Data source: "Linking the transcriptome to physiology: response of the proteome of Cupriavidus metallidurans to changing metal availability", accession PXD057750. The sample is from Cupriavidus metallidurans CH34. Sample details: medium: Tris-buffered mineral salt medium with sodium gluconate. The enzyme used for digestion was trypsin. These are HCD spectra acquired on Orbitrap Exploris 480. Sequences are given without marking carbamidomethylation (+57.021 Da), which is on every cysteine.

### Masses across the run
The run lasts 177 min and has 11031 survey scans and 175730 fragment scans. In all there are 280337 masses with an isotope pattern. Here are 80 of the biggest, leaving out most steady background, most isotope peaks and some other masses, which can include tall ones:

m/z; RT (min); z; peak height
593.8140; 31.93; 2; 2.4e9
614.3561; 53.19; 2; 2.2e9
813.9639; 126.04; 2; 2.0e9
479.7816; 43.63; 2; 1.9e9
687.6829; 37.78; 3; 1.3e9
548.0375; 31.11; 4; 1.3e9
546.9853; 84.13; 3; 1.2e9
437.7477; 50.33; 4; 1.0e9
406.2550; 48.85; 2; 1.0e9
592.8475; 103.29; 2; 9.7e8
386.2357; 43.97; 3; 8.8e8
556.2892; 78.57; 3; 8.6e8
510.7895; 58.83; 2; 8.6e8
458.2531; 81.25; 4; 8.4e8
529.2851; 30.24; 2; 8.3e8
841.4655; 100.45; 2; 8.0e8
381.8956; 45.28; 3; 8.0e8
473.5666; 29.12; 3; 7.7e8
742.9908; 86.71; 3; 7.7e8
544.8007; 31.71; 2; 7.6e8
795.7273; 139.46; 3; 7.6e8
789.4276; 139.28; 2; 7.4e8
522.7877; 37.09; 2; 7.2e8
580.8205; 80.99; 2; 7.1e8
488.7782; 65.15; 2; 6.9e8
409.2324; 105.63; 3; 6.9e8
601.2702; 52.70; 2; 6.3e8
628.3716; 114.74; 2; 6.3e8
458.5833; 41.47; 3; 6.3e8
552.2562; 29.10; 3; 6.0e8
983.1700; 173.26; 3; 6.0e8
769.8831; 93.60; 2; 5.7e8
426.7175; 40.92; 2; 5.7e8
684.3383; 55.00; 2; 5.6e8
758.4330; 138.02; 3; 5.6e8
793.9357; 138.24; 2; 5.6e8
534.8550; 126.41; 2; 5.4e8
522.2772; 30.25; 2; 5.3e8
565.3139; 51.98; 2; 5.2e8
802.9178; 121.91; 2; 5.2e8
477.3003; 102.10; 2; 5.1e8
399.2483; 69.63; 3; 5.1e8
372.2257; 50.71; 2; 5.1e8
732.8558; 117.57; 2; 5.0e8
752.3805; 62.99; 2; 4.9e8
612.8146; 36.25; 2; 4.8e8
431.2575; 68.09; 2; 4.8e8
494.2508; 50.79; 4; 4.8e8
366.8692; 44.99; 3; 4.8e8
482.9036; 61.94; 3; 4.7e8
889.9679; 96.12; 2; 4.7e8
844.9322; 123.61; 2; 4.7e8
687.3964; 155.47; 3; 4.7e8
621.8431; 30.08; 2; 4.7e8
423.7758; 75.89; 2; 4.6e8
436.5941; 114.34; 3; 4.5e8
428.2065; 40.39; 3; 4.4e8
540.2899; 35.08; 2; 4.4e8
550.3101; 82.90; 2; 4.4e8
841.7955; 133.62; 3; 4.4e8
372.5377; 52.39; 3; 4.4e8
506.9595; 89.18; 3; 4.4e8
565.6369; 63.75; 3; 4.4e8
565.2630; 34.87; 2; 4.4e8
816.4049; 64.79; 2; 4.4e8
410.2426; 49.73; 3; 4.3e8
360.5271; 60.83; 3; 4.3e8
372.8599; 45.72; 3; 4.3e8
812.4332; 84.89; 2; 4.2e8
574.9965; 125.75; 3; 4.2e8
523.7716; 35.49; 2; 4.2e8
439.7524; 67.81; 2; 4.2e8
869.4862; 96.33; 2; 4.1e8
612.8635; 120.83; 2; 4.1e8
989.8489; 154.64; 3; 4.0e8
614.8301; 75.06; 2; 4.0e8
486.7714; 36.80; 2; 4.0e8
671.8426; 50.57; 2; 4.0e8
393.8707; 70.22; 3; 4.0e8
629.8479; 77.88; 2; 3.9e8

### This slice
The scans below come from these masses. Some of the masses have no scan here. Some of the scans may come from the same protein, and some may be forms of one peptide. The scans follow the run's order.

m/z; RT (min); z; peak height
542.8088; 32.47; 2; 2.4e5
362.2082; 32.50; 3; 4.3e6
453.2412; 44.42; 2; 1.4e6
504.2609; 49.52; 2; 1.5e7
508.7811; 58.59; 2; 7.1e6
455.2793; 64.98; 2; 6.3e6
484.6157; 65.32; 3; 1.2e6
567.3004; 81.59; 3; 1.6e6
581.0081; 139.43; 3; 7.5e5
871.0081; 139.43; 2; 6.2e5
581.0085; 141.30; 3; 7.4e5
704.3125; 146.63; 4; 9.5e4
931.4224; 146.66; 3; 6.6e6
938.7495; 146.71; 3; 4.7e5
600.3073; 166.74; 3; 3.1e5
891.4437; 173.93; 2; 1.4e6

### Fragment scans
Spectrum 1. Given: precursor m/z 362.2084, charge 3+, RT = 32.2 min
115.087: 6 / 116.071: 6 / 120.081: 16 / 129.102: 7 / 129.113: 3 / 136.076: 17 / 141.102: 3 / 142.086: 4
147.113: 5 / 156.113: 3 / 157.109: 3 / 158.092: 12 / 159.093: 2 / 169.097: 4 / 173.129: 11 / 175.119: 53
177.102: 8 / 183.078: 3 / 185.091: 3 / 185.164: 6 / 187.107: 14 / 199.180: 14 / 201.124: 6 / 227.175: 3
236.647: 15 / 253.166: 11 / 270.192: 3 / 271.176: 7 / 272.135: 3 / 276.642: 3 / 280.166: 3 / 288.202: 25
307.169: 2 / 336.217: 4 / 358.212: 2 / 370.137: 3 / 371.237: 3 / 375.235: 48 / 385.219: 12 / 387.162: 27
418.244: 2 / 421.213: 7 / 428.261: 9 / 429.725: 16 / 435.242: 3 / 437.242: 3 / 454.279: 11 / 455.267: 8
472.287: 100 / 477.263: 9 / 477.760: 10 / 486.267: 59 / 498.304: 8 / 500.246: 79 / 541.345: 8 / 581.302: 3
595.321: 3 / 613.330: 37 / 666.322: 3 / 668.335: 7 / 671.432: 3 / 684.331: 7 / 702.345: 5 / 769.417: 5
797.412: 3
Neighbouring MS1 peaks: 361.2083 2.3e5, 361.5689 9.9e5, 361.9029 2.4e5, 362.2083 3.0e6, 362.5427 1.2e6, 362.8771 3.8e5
Peak identities: imm R (129.11); y1-H2O (157.11); y1-NH3 (158.09); y1-NH3 isotope (159.09); internal-SL-CO (173.13); y1 (175.12); internal-PS (185.09); a2 (199.18); internal-SL (201.12); b2 (227.18); y4^2+ (236.65); y2-H2O (270.19); y2-NH3 (271.18); internal-RD (272.14); y2 (288.20); b5^2+ (307.17); y3-NH3 (358.21); y3 (375.24); internal-LRD (385.22); internal-RDD (387.16); y7-NH3^2+ (421.21); y7^2+ (429.73); y4-H2O (454.28); y4 (472.29); y8-H2O^2+ (477.26); y8-H2O^2+ isotope (477.76); y8^2+ (486.27); b4 (498.30); internal-LRDD (500.25); b5-H2O (595.32); b5 (613.33); y6-H2O (684.33); y6 (702.35); a7 (769.42); b7 (797.41)
Putative peptide: LLRDDPSLR (99%)
From: NADH-quinone oxidoreductase subunit C (nuoC, Q1LPW1)

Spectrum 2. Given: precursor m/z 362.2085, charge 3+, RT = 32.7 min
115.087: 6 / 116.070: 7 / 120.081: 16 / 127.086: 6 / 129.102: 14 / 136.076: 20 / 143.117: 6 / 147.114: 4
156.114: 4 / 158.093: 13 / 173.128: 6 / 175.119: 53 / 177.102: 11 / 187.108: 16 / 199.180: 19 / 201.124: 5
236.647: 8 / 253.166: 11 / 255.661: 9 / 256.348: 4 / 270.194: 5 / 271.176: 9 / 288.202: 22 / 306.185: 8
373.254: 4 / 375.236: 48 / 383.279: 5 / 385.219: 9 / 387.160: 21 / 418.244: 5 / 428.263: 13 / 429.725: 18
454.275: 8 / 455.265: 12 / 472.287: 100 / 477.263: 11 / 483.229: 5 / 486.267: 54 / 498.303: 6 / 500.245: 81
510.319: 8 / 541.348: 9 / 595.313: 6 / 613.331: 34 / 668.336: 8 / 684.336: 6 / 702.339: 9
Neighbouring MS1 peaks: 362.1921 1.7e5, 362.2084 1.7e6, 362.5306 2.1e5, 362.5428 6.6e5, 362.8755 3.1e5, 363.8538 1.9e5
The same precursor as scan 1. Recurring here: scan 1's y1, y2, y3, y4, y4^2+, y6, y7^2+ and y8^2+.
Peak identities: y1-NH3 (158.09); internal-SL-CO (173.13); y1 (175.12); a2 (199.18); internal-SL (201.12); y4^2+ (236.65); y2-H2O (270.19); y2-NH3 (271.18); y2 (288.20); y3 (375.24); b3 (383.28); internal-LRD (385.22); internal-RDD (387.16); y7^2+ (429.73); y4-H2O (454.28); y4-NH3 (455.27); y4 (472.29); y8-H2O^2+ (477.26); y8^2+ (486.27); b4 (498.30); internal-LRDD (500.25); b5-H2O (595.31); b5 (613.33); y6-H2O (684.34); y6 (702.34)
Putative peptide: LLRDDPSLR (99%)
From: NADH-quinone oxidoreductase subunit C (nuoC, Q1LPW1)

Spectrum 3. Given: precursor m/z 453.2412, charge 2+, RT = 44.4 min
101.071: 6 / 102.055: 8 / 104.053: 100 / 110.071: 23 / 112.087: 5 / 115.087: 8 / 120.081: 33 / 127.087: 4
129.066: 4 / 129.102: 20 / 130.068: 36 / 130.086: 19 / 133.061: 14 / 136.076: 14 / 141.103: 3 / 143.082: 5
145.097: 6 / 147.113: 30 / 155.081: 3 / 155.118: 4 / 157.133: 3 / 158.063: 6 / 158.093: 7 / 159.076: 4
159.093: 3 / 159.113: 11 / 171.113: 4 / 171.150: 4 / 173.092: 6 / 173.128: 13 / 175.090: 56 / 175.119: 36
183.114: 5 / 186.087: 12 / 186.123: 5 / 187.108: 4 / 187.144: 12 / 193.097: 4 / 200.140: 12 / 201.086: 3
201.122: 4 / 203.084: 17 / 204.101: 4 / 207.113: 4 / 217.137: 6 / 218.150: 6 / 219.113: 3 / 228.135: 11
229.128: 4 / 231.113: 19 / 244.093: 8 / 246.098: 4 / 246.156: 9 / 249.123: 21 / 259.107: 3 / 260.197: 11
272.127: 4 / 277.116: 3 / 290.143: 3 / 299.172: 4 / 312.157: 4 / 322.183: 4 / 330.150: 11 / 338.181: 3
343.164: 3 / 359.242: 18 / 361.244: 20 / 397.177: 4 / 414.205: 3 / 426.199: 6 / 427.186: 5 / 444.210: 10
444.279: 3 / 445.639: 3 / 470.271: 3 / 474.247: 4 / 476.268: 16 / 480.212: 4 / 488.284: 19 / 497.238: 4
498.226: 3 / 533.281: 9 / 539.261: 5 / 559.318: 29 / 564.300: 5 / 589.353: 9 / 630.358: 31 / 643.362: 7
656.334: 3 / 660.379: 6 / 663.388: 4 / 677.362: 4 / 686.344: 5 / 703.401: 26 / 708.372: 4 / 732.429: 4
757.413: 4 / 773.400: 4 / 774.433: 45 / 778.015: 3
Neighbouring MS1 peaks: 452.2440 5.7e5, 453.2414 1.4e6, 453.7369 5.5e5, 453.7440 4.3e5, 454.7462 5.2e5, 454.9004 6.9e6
Peak identities: imm M (104.05); y1-H2O (129.10); y1-NH3 (130.09); y1 (147.11); a2 (175.09); b2 (203.08); y2 (260.20); internal-ANL (299.17); y3 (361.24); internal-NLDT (444.21); y4 (476.27); y5 (589.35); y6 (703.40); y7-NH3 (757.41); y7 (774.43)
Putative peptide: MANLDTLK (99%)
From: NADH-quinone oxidoreductase subunit C (nuoC, Q1LPW1)

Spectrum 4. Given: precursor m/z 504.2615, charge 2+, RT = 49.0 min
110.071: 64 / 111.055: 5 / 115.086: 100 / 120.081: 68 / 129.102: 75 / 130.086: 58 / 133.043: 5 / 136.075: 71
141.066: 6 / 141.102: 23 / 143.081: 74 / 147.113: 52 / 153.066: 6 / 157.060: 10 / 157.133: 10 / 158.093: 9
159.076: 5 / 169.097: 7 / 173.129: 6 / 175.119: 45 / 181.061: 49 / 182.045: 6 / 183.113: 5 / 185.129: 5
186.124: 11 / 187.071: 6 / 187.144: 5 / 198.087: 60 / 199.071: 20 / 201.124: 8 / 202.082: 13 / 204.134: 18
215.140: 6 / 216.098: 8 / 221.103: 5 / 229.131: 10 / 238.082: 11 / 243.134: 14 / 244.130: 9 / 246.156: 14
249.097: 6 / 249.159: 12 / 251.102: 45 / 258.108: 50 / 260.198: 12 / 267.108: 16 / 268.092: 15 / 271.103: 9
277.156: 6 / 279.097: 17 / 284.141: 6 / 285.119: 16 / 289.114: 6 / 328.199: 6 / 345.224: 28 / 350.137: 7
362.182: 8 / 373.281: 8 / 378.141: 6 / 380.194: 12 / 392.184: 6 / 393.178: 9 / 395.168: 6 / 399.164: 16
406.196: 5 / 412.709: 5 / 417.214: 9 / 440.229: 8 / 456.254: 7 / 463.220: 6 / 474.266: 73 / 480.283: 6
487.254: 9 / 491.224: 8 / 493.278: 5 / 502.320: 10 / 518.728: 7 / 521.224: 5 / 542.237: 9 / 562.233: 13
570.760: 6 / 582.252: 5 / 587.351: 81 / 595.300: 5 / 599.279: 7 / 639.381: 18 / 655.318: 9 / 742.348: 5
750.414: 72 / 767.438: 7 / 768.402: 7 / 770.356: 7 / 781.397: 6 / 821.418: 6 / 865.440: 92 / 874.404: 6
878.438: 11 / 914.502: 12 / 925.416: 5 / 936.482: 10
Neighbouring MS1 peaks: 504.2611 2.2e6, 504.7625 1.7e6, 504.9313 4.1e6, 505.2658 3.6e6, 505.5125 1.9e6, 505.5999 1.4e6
Peak identities: a2 (115.09); imm Y (136.08); b2 (143.08); y1-NH3 (158.09); y1 (175.12); y2-NH3 (229.13); y2 (246.16); b3 (258.11); y3-NH3 (328.20); y3 (345.22); internal-ADY (350.14); internal-DYL (392.18); internal-YLE (406.20); y4-H2O (456.25); internal-ADYL (463.22); y4 (474.27); internal-DYLE (521.22); y5 (587.35); y6 (750.41); y7 (865.44); y8 (936.48)
Putative peptide: AADYLEVAR (99%)
From: NADH-quinone oxidoreductase subunit C (nuoC, Q1LPW1)

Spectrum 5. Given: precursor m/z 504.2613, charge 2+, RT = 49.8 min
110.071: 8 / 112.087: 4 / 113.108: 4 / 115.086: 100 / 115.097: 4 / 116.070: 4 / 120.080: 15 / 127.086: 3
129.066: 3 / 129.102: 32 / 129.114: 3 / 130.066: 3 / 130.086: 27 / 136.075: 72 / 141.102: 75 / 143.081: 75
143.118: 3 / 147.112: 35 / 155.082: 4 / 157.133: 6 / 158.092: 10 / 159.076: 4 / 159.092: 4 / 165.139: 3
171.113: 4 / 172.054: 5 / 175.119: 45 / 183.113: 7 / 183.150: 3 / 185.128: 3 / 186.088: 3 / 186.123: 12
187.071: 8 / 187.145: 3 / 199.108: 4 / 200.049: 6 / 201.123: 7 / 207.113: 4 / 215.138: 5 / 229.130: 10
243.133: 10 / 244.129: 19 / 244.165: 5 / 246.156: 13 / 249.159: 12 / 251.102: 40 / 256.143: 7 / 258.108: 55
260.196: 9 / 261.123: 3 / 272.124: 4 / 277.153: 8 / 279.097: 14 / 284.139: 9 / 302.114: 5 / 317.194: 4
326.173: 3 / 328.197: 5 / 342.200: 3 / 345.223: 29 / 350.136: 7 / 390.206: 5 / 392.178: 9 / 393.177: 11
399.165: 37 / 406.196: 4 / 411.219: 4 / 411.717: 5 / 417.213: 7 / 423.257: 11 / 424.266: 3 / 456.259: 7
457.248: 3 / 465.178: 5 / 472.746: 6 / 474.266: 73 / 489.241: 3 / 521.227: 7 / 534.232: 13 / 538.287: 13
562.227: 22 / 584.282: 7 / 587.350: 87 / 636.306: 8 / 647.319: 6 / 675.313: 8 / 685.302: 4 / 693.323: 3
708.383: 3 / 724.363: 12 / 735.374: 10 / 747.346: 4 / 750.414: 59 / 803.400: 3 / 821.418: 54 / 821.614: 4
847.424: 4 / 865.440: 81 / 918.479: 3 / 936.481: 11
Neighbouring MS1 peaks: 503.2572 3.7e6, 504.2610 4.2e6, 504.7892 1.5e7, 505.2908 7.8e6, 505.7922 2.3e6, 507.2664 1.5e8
Same precursor as scan 4. Recurring here: that scan's y1, y2, y3, y4, y5, y6, y7 and y8.
Peak identities: imm R-NH3 (112.09); a2 (115.09); imm R (129.11); imm Y (136.08); b2 (143.08); internal-VA-CO (143.12); y1-NH3 (158.09); internal-AD-CO (159.08); internal-VA (171.11); y1 (175.12); internal-AD (187.07); internal-LE-CO (215.14); y2-NH3 (229.13); internal-LE (243.13); y2 (246.16); internal-YL-CO (249.16); internal-DY-CO (251.10); b3 (258.11); internal-YL (277.15); internal-DY (279.10); y3-NH3 (328.20); internal-LEV (342.20); y3 (345.22); internal-ADY (350.14); internal-DYL (392.18); internal-YLE (406.20); y4-H2O (456.26); y4 (474.27); internal-DYLE (521.23); y5 (587.35); y6 (750.41); y7-H2O (847.42); y7 (865.44); y8 (936.48)
Putative peptide: AADYLEVAR (99%)
From: NADH-quinone oxidoreductase subunit C (nuoC, Q1LPW1)

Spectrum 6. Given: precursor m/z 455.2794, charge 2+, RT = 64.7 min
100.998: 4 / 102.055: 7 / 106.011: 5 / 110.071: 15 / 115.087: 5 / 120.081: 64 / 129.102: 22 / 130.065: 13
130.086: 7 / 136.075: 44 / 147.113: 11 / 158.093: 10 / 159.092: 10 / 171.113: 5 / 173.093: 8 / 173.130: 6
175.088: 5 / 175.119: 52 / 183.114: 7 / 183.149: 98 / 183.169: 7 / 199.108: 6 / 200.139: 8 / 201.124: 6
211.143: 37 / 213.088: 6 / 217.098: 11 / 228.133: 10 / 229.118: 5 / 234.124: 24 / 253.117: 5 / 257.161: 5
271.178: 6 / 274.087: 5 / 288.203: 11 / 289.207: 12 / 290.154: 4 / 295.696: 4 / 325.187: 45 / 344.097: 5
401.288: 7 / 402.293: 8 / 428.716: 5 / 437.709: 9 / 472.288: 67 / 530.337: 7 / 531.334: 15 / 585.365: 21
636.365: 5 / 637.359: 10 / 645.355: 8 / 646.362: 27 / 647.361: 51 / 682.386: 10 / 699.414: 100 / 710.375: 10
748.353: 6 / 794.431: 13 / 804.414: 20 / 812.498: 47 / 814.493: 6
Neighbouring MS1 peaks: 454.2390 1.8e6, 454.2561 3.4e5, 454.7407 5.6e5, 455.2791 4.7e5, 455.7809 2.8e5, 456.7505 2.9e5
Peak identities: y1-NH3 (158.09); internal-PT-CO (171.11); internal-TV-CO (173.13); y1 (175.12); internal-TV-H2O (183.11); a2 (183.15); internal-PT (199.11); internal-TV (201.12); b2 (211.14); y4-NH3^2+ (228.13); y2-NH3 (257.16); b3 (325.19); y4 (472.29); b6 (636.37); y6-NH3 (682.39); y6 (699.41); y7 (812.50)
Putative peptide: PLNLPTVR (99%)
From: Sulfur/thiosulfate oxidation protein SoxB (soxB, Q1LHT7)

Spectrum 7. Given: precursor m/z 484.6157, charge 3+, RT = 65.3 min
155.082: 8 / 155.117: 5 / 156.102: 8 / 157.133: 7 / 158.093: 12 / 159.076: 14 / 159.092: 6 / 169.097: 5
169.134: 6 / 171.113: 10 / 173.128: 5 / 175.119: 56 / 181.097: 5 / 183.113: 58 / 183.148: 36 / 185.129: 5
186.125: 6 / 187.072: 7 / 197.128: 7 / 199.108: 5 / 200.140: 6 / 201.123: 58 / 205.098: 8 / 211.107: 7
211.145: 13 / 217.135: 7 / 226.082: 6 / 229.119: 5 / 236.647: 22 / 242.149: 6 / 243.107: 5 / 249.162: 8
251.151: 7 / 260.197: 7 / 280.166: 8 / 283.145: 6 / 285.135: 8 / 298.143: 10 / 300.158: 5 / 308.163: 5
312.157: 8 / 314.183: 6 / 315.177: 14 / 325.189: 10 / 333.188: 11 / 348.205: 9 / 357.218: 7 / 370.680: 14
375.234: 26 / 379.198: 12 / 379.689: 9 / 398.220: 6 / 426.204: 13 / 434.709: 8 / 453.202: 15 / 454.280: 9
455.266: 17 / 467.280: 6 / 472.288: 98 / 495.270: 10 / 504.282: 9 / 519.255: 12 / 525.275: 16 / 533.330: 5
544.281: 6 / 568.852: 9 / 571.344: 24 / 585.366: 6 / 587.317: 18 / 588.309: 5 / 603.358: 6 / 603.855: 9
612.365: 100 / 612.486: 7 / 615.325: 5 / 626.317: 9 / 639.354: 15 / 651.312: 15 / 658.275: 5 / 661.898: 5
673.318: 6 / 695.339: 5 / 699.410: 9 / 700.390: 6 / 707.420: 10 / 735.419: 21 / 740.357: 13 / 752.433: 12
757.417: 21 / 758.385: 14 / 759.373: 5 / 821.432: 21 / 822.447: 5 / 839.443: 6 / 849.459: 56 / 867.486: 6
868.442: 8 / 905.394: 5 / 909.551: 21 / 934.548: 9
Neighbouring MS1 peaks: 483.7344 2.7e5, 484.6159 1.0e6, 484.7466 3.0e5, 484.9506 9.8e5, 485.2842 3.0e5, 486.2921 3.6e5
Compared with scan 6, this peptide measures about 542.28 Da heavier. Shared peaks include scan 6's y1, y4 and y6.
Peak identities: y1-NH3 (158.09); internal-SA (159.08); internal-PT-CO (171.11); y1 (175.12); internal-PT-H2O (181.10); internal-PL-CO (183.15); internal-PT (199.11); a2 (201.12); b2-H2O (211.11); internal-PL (211.15); b2 (229.12); y4^2+ (236.65); b3-H2O (298.14); b6-NH3^2+ (312.16); internal-SAR (315.18); internal-PLN (325.19); y3 (375.23); y4-H2O (454.28); y4-NH3 (455.27); y4 (472.29); b5-H2O (525.28); y9^2+ (533.33); y10^2+ (568.85); y5 (585.37); y11-H2O^2+ (603.36); y11-NH3^2+ (603.86); y11^2+ (612.37); y12^2+ (661.90); y6 (699.41); b7-H2O (735.42); b8-H2O (849.46); y8 (909.55)
Putative peptide: EVSARPLNLPTVR (99%)
From: Sulfur/thiosulfate oxidation protein SoxB (soxB, Q1LHT7)

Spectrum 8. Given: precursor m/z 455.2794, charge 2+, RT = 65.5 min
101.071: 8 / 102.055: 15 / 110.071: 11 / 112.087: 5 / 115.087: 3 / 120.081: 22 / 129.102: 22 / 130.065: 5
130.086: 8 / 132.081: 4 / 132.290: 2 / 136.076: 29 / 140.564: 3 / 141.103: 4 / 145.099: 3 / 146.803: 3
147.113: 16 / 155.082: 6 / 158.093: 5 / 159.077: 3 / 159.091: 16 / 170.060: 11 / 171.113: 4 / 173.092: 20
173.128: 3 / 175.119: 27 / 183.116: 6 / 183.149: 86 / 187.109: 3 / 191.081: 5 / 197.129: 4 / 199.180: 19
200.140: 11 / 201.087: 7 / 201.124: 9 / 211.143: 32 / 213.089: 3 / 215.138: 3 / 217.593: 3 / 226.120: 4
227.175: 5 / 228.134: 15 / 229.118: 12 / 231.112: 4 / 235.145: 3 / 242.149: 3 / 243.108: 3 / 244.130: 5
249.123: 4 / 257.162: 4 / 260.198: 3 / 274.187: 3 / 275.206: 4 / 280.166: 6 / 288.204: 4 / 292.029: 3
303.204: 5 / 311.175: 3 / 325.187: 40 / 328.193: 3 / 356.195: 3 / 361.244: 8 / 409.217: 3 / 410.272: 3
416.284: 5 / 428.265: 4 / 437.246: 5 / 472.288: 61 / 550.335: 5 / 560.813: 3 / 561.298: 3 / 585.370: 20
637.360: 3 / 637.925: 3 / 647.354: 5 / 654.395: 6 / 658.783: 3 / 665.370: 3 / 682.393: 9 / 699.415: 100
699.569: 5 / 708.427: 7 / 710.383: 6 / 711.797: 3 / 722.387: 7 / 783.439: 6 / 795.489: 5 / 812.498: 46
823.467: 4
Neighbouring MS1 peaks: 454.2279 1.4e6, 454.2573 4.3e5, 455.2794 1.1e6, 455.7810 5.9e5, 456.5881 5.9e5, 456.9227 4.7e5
The same precursor as scan 6. Recurring here: scan 6's b2, b3, y1, y4, y6 and y7.
Peak identities: imm R-NH3 (112.09); y1-NH3 (158.09); internal-TV-CO (173.13); y1 (175.12); a2 (183.15); internal-TV (201.12); b2 (211.14); y4-NH3^2+ (228.13); y2-NH3 (257.16); y2 (274.19); b3 (325.19); y4 (472.29); y5 (585.37); y6-NH3 (682.39); y6 (699.42); y7 (812.50)
Putative peptide: PLNLPTVR (99%)
From: Sulfur/thiosulfate oxidation protein SoxB (soxB, Q1LHT7)

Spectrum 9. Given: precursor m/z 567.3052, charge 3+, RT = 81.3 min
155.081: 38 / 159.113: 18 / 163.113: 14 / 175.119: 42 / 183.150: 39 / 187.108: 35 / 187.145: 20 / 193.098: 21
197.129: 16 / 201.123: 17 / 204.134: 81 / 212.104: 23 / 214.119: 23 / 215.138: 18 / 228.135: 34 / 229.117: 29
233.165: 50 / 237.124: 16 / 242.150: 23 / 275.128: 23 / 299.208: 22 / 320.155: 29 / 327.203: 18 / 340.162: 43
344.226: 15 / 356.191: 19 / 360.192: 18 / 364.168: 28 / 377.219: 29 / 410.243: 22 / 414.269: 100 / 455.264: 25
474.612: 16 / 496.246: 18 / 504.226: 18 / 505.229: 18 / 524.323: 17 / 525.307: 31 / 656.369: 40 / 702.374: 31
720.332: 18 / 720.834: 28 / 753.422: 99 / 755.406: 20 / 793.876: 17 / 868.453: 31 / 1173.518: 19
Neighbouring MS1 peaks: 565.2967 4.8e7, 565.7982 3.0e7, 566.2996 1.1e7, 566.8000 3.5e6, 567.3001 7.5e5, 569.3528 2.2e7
Peak identities: y3^2+ (159.11); y2-NH3 (187.11); y2 (204.13); b3 (214.12); internal-GGL (228.14); y3-H2O (299.21); b4 (327.20); internal-PNQ (340.16); internal-GGLQ (356.19); y7^2+ (377.22); y4 (414.27); b5 (455.26); y5-NH3 (525.31); y6 (656.37); y7 (753.42); y8 (868.45)
Putative peptide: VGGLQYTIDPNQPIGK (99%)
From: Sulfur/thiosulfate oxidation protein SoxB (soxB, Q1LHT7)

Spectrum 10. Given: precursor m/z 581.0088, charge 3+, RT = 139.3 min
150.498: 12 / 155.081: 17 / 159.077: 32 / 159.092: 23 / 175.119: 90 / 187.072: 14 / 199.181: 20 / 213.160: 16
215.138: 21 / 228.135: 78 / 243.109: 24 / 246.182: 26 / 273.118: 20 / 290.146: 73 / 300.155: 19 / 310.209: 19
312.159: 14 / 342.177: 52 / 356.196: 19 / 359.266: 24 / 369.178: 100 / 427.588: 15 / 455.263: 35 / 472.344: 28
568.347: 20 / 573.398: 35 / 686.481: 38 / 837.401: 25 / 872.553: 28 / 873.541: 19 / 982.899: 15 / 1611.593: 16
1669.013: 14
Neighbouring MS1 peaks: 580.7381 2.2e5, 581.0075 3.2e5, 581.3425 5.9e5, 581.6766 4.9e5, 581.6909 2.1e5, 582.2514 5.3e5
Peak identities: b2 (228.14); y2 (246.18); internal-GEL (300.16); b3 (342.18); internal-QNL (356.20); y3 (359.27); b4 (455.26); b5 (568.35); y5 (573.40); y6 (686.48); y8 (872.55)
Putative peptide: VQNLIEATGELTLIVK (99%)
From: NADH-quinone oxidoreductase subunit C (nuoC, Q1LPW1)

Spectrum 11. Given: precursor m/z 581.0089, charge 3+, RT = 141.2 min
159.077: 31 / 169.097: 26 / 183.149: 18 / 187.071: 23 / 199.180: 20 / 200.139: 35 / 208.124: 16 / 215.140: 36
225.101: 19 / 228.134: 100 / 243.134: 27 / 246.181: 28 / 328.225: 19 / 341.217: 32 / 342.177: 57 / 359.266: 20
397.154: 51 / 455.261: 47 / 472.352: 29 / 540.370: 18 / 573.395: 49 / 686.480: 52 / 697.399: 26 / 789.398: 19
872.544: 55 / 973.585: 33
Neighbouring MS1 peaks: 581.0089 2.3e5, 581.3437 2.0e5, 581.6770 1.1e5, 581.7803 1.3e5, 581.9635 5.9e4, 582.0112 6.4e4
The same precursor as scan 10, but 2 min later. The peaks in common include that scan's b2, b3, b4, y2, y3, y5, y6 and y8.
Peak identities: internal-TG (159.08); internal-GE (187.07); a2 (200.14); internal-LT (215.14); b2 (228.13); internal-IE (243.13); y2 (246.18); internal-LTL (328.23); internal-NLI (341.22); b3 (342.18); y3 (359.27); b4 (455.26); y4 (472.35); y5 (573.40); y6 (686.48); y8 (872.54); y9 (973.59)
Putative peptide: VQNLIEATGELTLIVK (99%)
From: NADH-quinone oxidoreductase subunit C (nuoC, Q1LPW1)

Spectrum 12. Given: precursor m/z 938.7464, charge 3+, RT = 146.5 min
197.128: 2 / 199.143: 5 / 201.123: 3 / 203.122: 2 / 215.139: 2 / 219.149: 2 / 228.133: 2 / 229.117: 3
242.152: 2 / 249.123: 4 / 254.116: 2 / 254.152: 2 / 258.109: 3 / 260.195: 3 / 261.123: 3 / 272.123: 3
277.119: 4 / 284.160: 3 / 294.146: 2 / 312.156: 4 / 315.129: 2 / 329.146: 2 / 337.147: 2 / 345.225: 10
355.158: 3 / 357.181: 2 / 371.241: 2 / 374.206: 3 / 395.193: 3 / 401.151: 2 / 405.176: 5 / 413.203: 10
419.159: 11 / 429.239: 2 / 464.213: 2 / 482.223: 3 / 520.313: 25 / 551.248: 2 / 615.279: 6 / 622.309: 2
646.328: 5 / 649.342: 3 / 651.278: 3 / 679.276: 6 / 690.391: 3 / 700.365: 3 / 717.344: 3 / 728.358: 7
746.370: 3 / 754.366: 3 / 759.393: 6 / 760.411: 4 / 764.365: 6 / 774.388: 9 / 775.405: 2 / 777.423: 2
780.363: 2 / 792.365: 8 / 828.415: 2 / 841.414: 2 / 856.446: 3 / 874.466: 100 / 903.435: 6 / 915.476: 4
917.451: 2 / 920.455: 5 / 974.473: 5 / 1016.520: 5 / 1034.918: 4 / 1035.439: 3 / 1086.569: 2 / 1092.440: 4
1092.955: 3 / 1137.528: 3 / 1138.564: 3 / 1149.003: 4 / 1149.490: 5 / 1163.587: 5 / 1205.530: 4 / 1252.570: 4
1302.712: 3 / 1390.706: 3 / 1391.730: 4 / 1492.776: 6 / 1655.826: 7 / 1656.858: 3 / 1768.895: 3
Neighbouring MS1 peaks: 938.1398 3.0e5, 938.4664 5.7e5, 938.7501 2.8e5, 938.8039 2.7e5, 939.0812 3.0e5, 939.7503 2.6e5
Peak identities: a2 (249.12); b2 (277.12); y3 (345.23); b3 (405.18); y5 (646.33); b6-H2O (728.36); b6 (746.37); y7 (774.39); y8 (903.44); y9 (974.47); y18^2+ (1034.92); y19^2+ (1092.44); y10 (1137.53); y20^2+ (1149.00); y21^2+ (1205.53); y11 (1252.57)
Putative peptide: FEQLLDLCGVDYSDYAEGAWDGLR + a sodium ion in place of a proton (+21.982 Da) (site open) (90%)
From: NADH-quinone oxidoreductase subunit C (nuoC, Q1LPW1)

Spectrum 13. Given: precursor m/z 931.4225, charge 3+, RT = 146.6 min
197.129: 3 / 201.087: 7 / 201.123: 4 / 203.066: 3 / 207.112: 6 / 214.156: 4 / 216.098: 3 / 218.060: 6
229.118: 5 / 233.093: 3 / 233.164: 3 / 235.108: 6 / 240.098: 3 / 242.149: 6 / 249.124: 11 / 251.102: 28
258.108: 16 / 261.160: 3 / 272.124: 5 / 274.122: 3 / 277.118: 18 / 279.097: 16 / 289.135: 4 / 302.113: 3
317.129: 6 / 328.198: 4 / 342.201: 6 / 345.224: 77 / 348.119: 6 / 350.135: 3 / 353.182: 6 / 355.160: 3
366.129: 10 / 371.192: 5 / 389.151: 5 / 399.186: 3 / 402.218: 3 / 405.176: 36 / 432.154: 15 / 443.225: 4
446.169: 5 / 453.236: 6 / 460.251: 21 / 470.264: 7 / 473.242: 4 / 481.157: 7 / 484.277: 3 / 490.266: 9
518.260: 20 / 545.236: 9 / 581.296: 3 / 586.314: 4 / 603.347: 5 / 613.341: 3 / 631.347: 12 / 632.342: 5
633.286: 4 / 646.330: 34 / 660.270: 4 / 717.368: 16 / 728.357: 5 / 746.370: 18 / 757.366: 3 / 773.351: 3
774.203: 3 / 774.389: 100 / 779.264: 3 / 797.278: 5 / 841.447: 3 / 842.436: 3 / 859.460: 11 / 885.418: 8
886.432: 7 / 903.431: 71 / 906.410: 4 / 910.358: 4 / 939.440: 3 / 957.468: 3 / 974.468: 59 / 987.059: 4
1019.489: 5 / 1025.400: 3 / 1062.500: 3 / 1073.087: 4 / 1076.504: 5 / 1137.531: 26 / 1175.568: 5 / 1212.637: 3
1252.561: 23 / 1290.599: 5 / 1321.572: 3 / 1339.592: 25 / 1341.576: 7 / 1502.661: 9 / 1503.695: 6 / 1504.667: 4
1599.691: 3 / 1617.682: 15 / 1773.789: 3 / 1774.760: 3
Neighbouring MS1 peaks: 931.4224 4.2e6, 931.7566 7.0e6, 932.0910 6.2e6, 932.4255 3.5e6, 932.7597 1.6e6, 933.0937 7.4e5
Compared with scan 12, this peptide measures about 21.97 Da lighter. Recurring here: that scan's b6, y3, y5, y7, y8, y9, y10 and y11.
Peak identities: internal-AE (201.09); internal-LD-CO (201.12); internal-SD (203.07); internal-YA-CO (207.11); internal-QL-CO (214.16); internal-CG (218.06); internal-LD (229.12); internal-YS-H2O (233.09); internal-YA (235.11); internal-EQ-H2O (240.10); internal-QL (242.15); a2 (249.12); internal-YS (251.10); internal-EQ (258.11); internal-GVD (272.12); internal-LC (274.12); b2 (277.12); internal-DY (279.10); internal-WD (302.11); internal-CGV (317.13); y3-NH3 (328.20); internal-LLD (342.20); y3 (345.22); internal-DYS-H2O (348.12); internal-DYA (350.14); internal-EQL-H2O (353.18); internal-DYS (366.13); internal-EQL (371.19); internal-DLC (389.15); b3 (405.18); internal-CGVD (432.15); y4-NH3 (443.23); internal-DLCG (446.17); y4 (460.25); internal-QLLD (470.26); internal-DYSD (481.16); internal-EQLL (484.28); a4 (490.27); b4 (518.26); a5 (603.35); b5 (631.35); y5 (646.33); y6 (717.37); b6-H2O (728.36); b6 (746.37); y7-NH3 (757.37); y7 (774.39); b7-H2O (841.45); b7-NH3 (842.44); b7 (859.46); y8-H2O (885.42); y8 (903.43); y9 (974.47); b8 (1019.49); b9 (1076.50); y10 (1137.53); b10 (1175.57); y11 (1252.56); b11 (1290.60); y12-H2O (1321.57); y12 (1339.59); y13 (1502.66); y14 (1617.68)
Putative peptide: FEQLLDLCGVDYSDYAEGAWDGLR (99%)
From: NADH-quinone oxidoreductase subunit C (nuoC, Q1LPW1)

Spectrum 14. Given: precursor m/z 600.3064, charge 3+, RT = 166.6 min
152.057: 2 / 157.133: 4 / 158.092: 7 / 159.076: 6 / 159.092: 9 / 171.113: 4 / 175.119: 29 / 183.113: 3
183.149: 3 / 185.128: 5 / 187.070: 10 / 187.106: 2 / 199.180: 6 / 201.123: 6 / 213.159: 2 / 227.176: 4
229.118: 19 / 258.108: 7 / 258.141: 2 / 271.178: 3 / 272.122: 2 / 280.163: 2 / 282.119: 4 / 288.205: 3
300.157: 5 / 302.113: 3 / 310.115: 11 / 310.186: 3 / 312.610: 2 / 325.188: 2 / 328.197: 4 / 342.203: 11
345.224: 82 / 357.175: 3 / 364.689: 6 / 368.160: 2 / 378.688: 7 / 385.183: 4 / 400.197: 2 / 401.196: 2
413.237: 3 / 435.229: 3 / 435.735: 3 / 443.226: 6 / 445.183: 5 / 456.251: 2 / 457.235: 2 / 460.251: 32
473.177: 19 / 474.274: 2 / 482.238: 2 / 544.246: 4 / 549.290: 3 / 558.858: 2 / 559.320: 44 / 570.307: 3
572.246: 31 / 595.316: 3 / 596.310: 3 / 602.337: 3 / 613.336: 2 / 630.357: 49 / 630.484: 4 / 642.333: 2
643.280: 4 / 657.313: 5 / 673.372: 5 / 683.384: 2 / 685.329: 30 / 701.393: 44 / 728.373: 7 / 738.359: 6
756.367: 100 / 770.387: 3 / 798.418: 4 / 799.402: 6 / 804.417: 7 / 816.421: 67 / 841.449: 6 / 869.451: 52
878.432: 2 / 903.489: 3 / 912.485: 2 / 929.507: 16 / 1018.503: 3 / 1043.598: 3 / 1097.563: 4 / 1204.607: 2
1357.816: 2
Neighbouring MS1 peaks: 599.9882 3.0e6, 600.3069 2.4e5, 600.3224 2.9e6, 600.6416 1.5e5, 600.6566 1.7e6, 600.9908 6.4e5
Peak identities: y1-NH3 (158.09); imm W (159.09); y1 (175.12); y2-NH3 (271.18); y2 (288.21); b5-NH3 (368.16); b5 (385.18); y3 (474.27); b6 (482.24); b7 (595.32); y4 (602.34); y5 (673.37); y6 (804.42); b9-H2O (878.43); y7 (903.49); y8 (1018.50); y9 (1204.61)
Putative peptide: QAGGAPIWDVMAQWLR (90%)
From: Sulfur/thiosulfate oxidation protein SoxB (soxB, Q1LHT7)

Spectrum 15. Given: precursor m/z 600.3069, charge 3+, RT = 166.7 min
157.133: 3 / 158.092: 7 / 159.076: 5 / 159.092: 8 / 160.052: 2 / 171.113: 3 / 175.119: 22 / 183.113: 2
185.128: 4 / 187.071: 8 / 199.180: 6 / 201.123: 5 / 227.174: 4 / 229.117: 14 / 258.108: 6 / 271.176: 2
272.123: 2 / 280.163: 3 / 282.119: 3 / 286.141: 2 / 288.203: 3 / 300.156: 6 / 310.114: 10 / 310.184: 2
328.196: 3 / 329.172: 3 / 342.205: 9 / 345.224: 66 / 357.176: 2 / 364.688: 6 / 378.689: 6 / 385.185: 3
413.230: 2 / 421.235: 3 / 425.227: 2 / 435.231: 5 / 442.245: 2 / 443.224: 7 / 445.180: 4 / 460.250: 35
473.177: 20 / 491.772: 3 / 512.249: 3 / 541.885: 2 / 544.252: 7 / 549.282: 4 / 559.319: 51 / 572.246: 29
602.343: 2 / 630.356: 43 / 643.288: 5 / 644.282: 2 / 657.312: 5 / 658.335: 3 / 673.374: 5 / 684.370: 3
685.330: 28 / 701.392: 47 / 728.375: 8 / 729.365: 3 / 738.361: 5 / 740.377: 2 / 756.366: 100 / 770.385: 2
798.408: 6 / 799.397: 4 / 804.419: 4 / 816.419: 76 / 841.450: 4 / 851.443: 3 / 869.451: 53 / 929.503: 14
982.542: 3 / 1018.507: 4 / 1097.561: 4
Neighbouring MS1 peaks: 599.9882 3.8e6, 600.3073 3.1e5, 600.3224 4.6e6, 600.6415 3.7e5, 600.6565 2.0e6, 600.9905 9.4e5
The same precursor as scan 14 and at about the same time. Shared peaks include that scan's b5, y1, y2, y4, y5, y6 and y8.
Peak identities: y1-NH3 (158.09); imm W (159.09); y1 (175.12); y2-NH3 (271.18); y2 (288.20); b5 (385.19); y4 (602.34); y5 (673.37); y6 (804.42); y8 (1018.51)
Putative peptide: QAGGAPIWDVMAQWLR (90%)
From: Sulfur/thiosulfate oxidation protein SoxB (soxB, Q1LHT7)

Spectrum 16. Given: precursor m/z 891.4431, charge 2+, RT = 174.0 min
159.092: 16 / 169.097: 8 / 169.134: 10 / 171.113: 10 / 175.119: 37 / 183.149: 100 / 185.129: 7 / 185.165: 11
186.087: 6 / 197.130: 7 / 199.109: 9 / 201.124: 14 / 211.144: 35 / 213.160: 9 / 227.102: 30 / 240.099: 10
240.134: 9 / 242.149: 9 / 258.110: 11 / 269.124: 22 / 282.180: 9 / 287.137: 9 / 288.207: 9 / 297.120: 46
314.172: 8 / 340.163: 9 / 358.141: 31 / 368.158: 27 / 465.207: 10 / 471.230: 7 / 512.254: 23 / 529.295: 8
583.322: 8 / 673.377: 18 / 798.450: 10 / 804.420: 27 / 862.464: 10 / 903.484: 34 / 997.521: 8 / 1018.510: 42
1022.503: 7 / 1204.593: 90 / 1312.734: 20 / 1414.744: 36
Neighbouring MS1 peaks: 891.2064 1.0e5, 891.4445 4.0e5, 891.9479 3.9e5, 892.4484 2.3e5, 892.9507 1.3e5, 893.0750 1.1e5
Relative to scan 14, this peptide measures about 17.03 Da lighter. The peaks in common include scan 14's y1, y2, y5, y6, y7, y8 and y9. Moved by the same mass: scan 14's b5 to 368.16, b6 to 465.21.
Peak identities: imm W (159.09); internal-AP (169.10); y1 (175.12); internal-PI-CO (183.15); internal-AGG (186.09); internal-PI (211.14); b3 (240.10); a4 (269.12); internal-API (282.18); y2 (288.21); b4 (297.12); a5 (340.16); b5 (368.16); b6 (465.21); internal-PIWD (512.25); y5 (673.38); y6 (804.42); y7 (903.48); y8 (1018.51); y9 (1204.59); y11 (1414.74)
Putative peptide: [Gln->pyro-Glu]-QAGGAPIWDVMAQWLR (99%)
From: Sulfur/thiosulfate oxidation protein SoxB (soxB, Q1LHT7)

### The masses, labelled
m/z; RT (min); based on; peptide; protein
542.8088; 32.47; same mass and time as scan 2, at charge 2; LLRDDPSLR; nuoC
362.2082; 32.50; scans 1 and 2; LLRDDPSLR; nuoC
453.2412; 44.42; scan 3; MANLDTLK; nuoC
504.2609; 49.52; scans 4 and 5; AADYLEVAR; nuoC
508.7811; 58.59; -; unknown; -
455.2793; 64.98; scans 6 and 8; PLNLPTVR; soxB
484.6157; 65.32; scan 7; EVSARPLNLPTVR; soxB
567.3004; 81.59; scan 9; VGGLQYTIDPNQPIGK; soxB
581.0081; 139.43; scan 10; VQNLIEATGELTLIVK; nuoC
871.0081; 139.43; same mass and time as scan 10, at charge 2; VQNLIEATGELTLIVK; nuoC
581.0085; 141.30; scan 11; VQNLIEATGELTLIVK; nuoC
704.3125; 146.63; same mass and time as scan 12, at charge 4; FEQLLDLCGVDYSDYAEGAWDGLR and a sodium ion in place of a proton (+21.982 Da), position not fixed by the fragments; nuoC
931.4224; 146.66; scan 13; FEQLLDLCGVDYSDYAEGAWDGLR; nuoC
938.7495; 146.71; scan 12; FEQLLDLCGVDYSDYAEGAWDGLR + a sodium ion in place of a proton (+21.982 Da) (site open); nuoC
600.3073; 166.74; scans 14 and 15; QAGGAPIWDVMAQWLR; soxB
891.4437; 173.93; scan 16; [Gln->pyro-Glu]-QAGGAPIWDVMAQWLR; soxB

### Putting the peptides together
- Scans 1, 2, 3, 4, 5, 10, 11, 12 and 13: 5 peptides of NADH-quinone oxidoreductase subunit C (nuoC, Q1LPW1). These scans cover residues 1-8 and 19-76 of its 199 residues.
- Scans 6, 7, 8, 9, 14, 15 and 16: 4 peptides of Sulfur/thiosulfate oxidation protein SoxB (soxB, Q1LHT7). These scans cover residues 485-500, 532-547 and 551-563 of its 574 residues.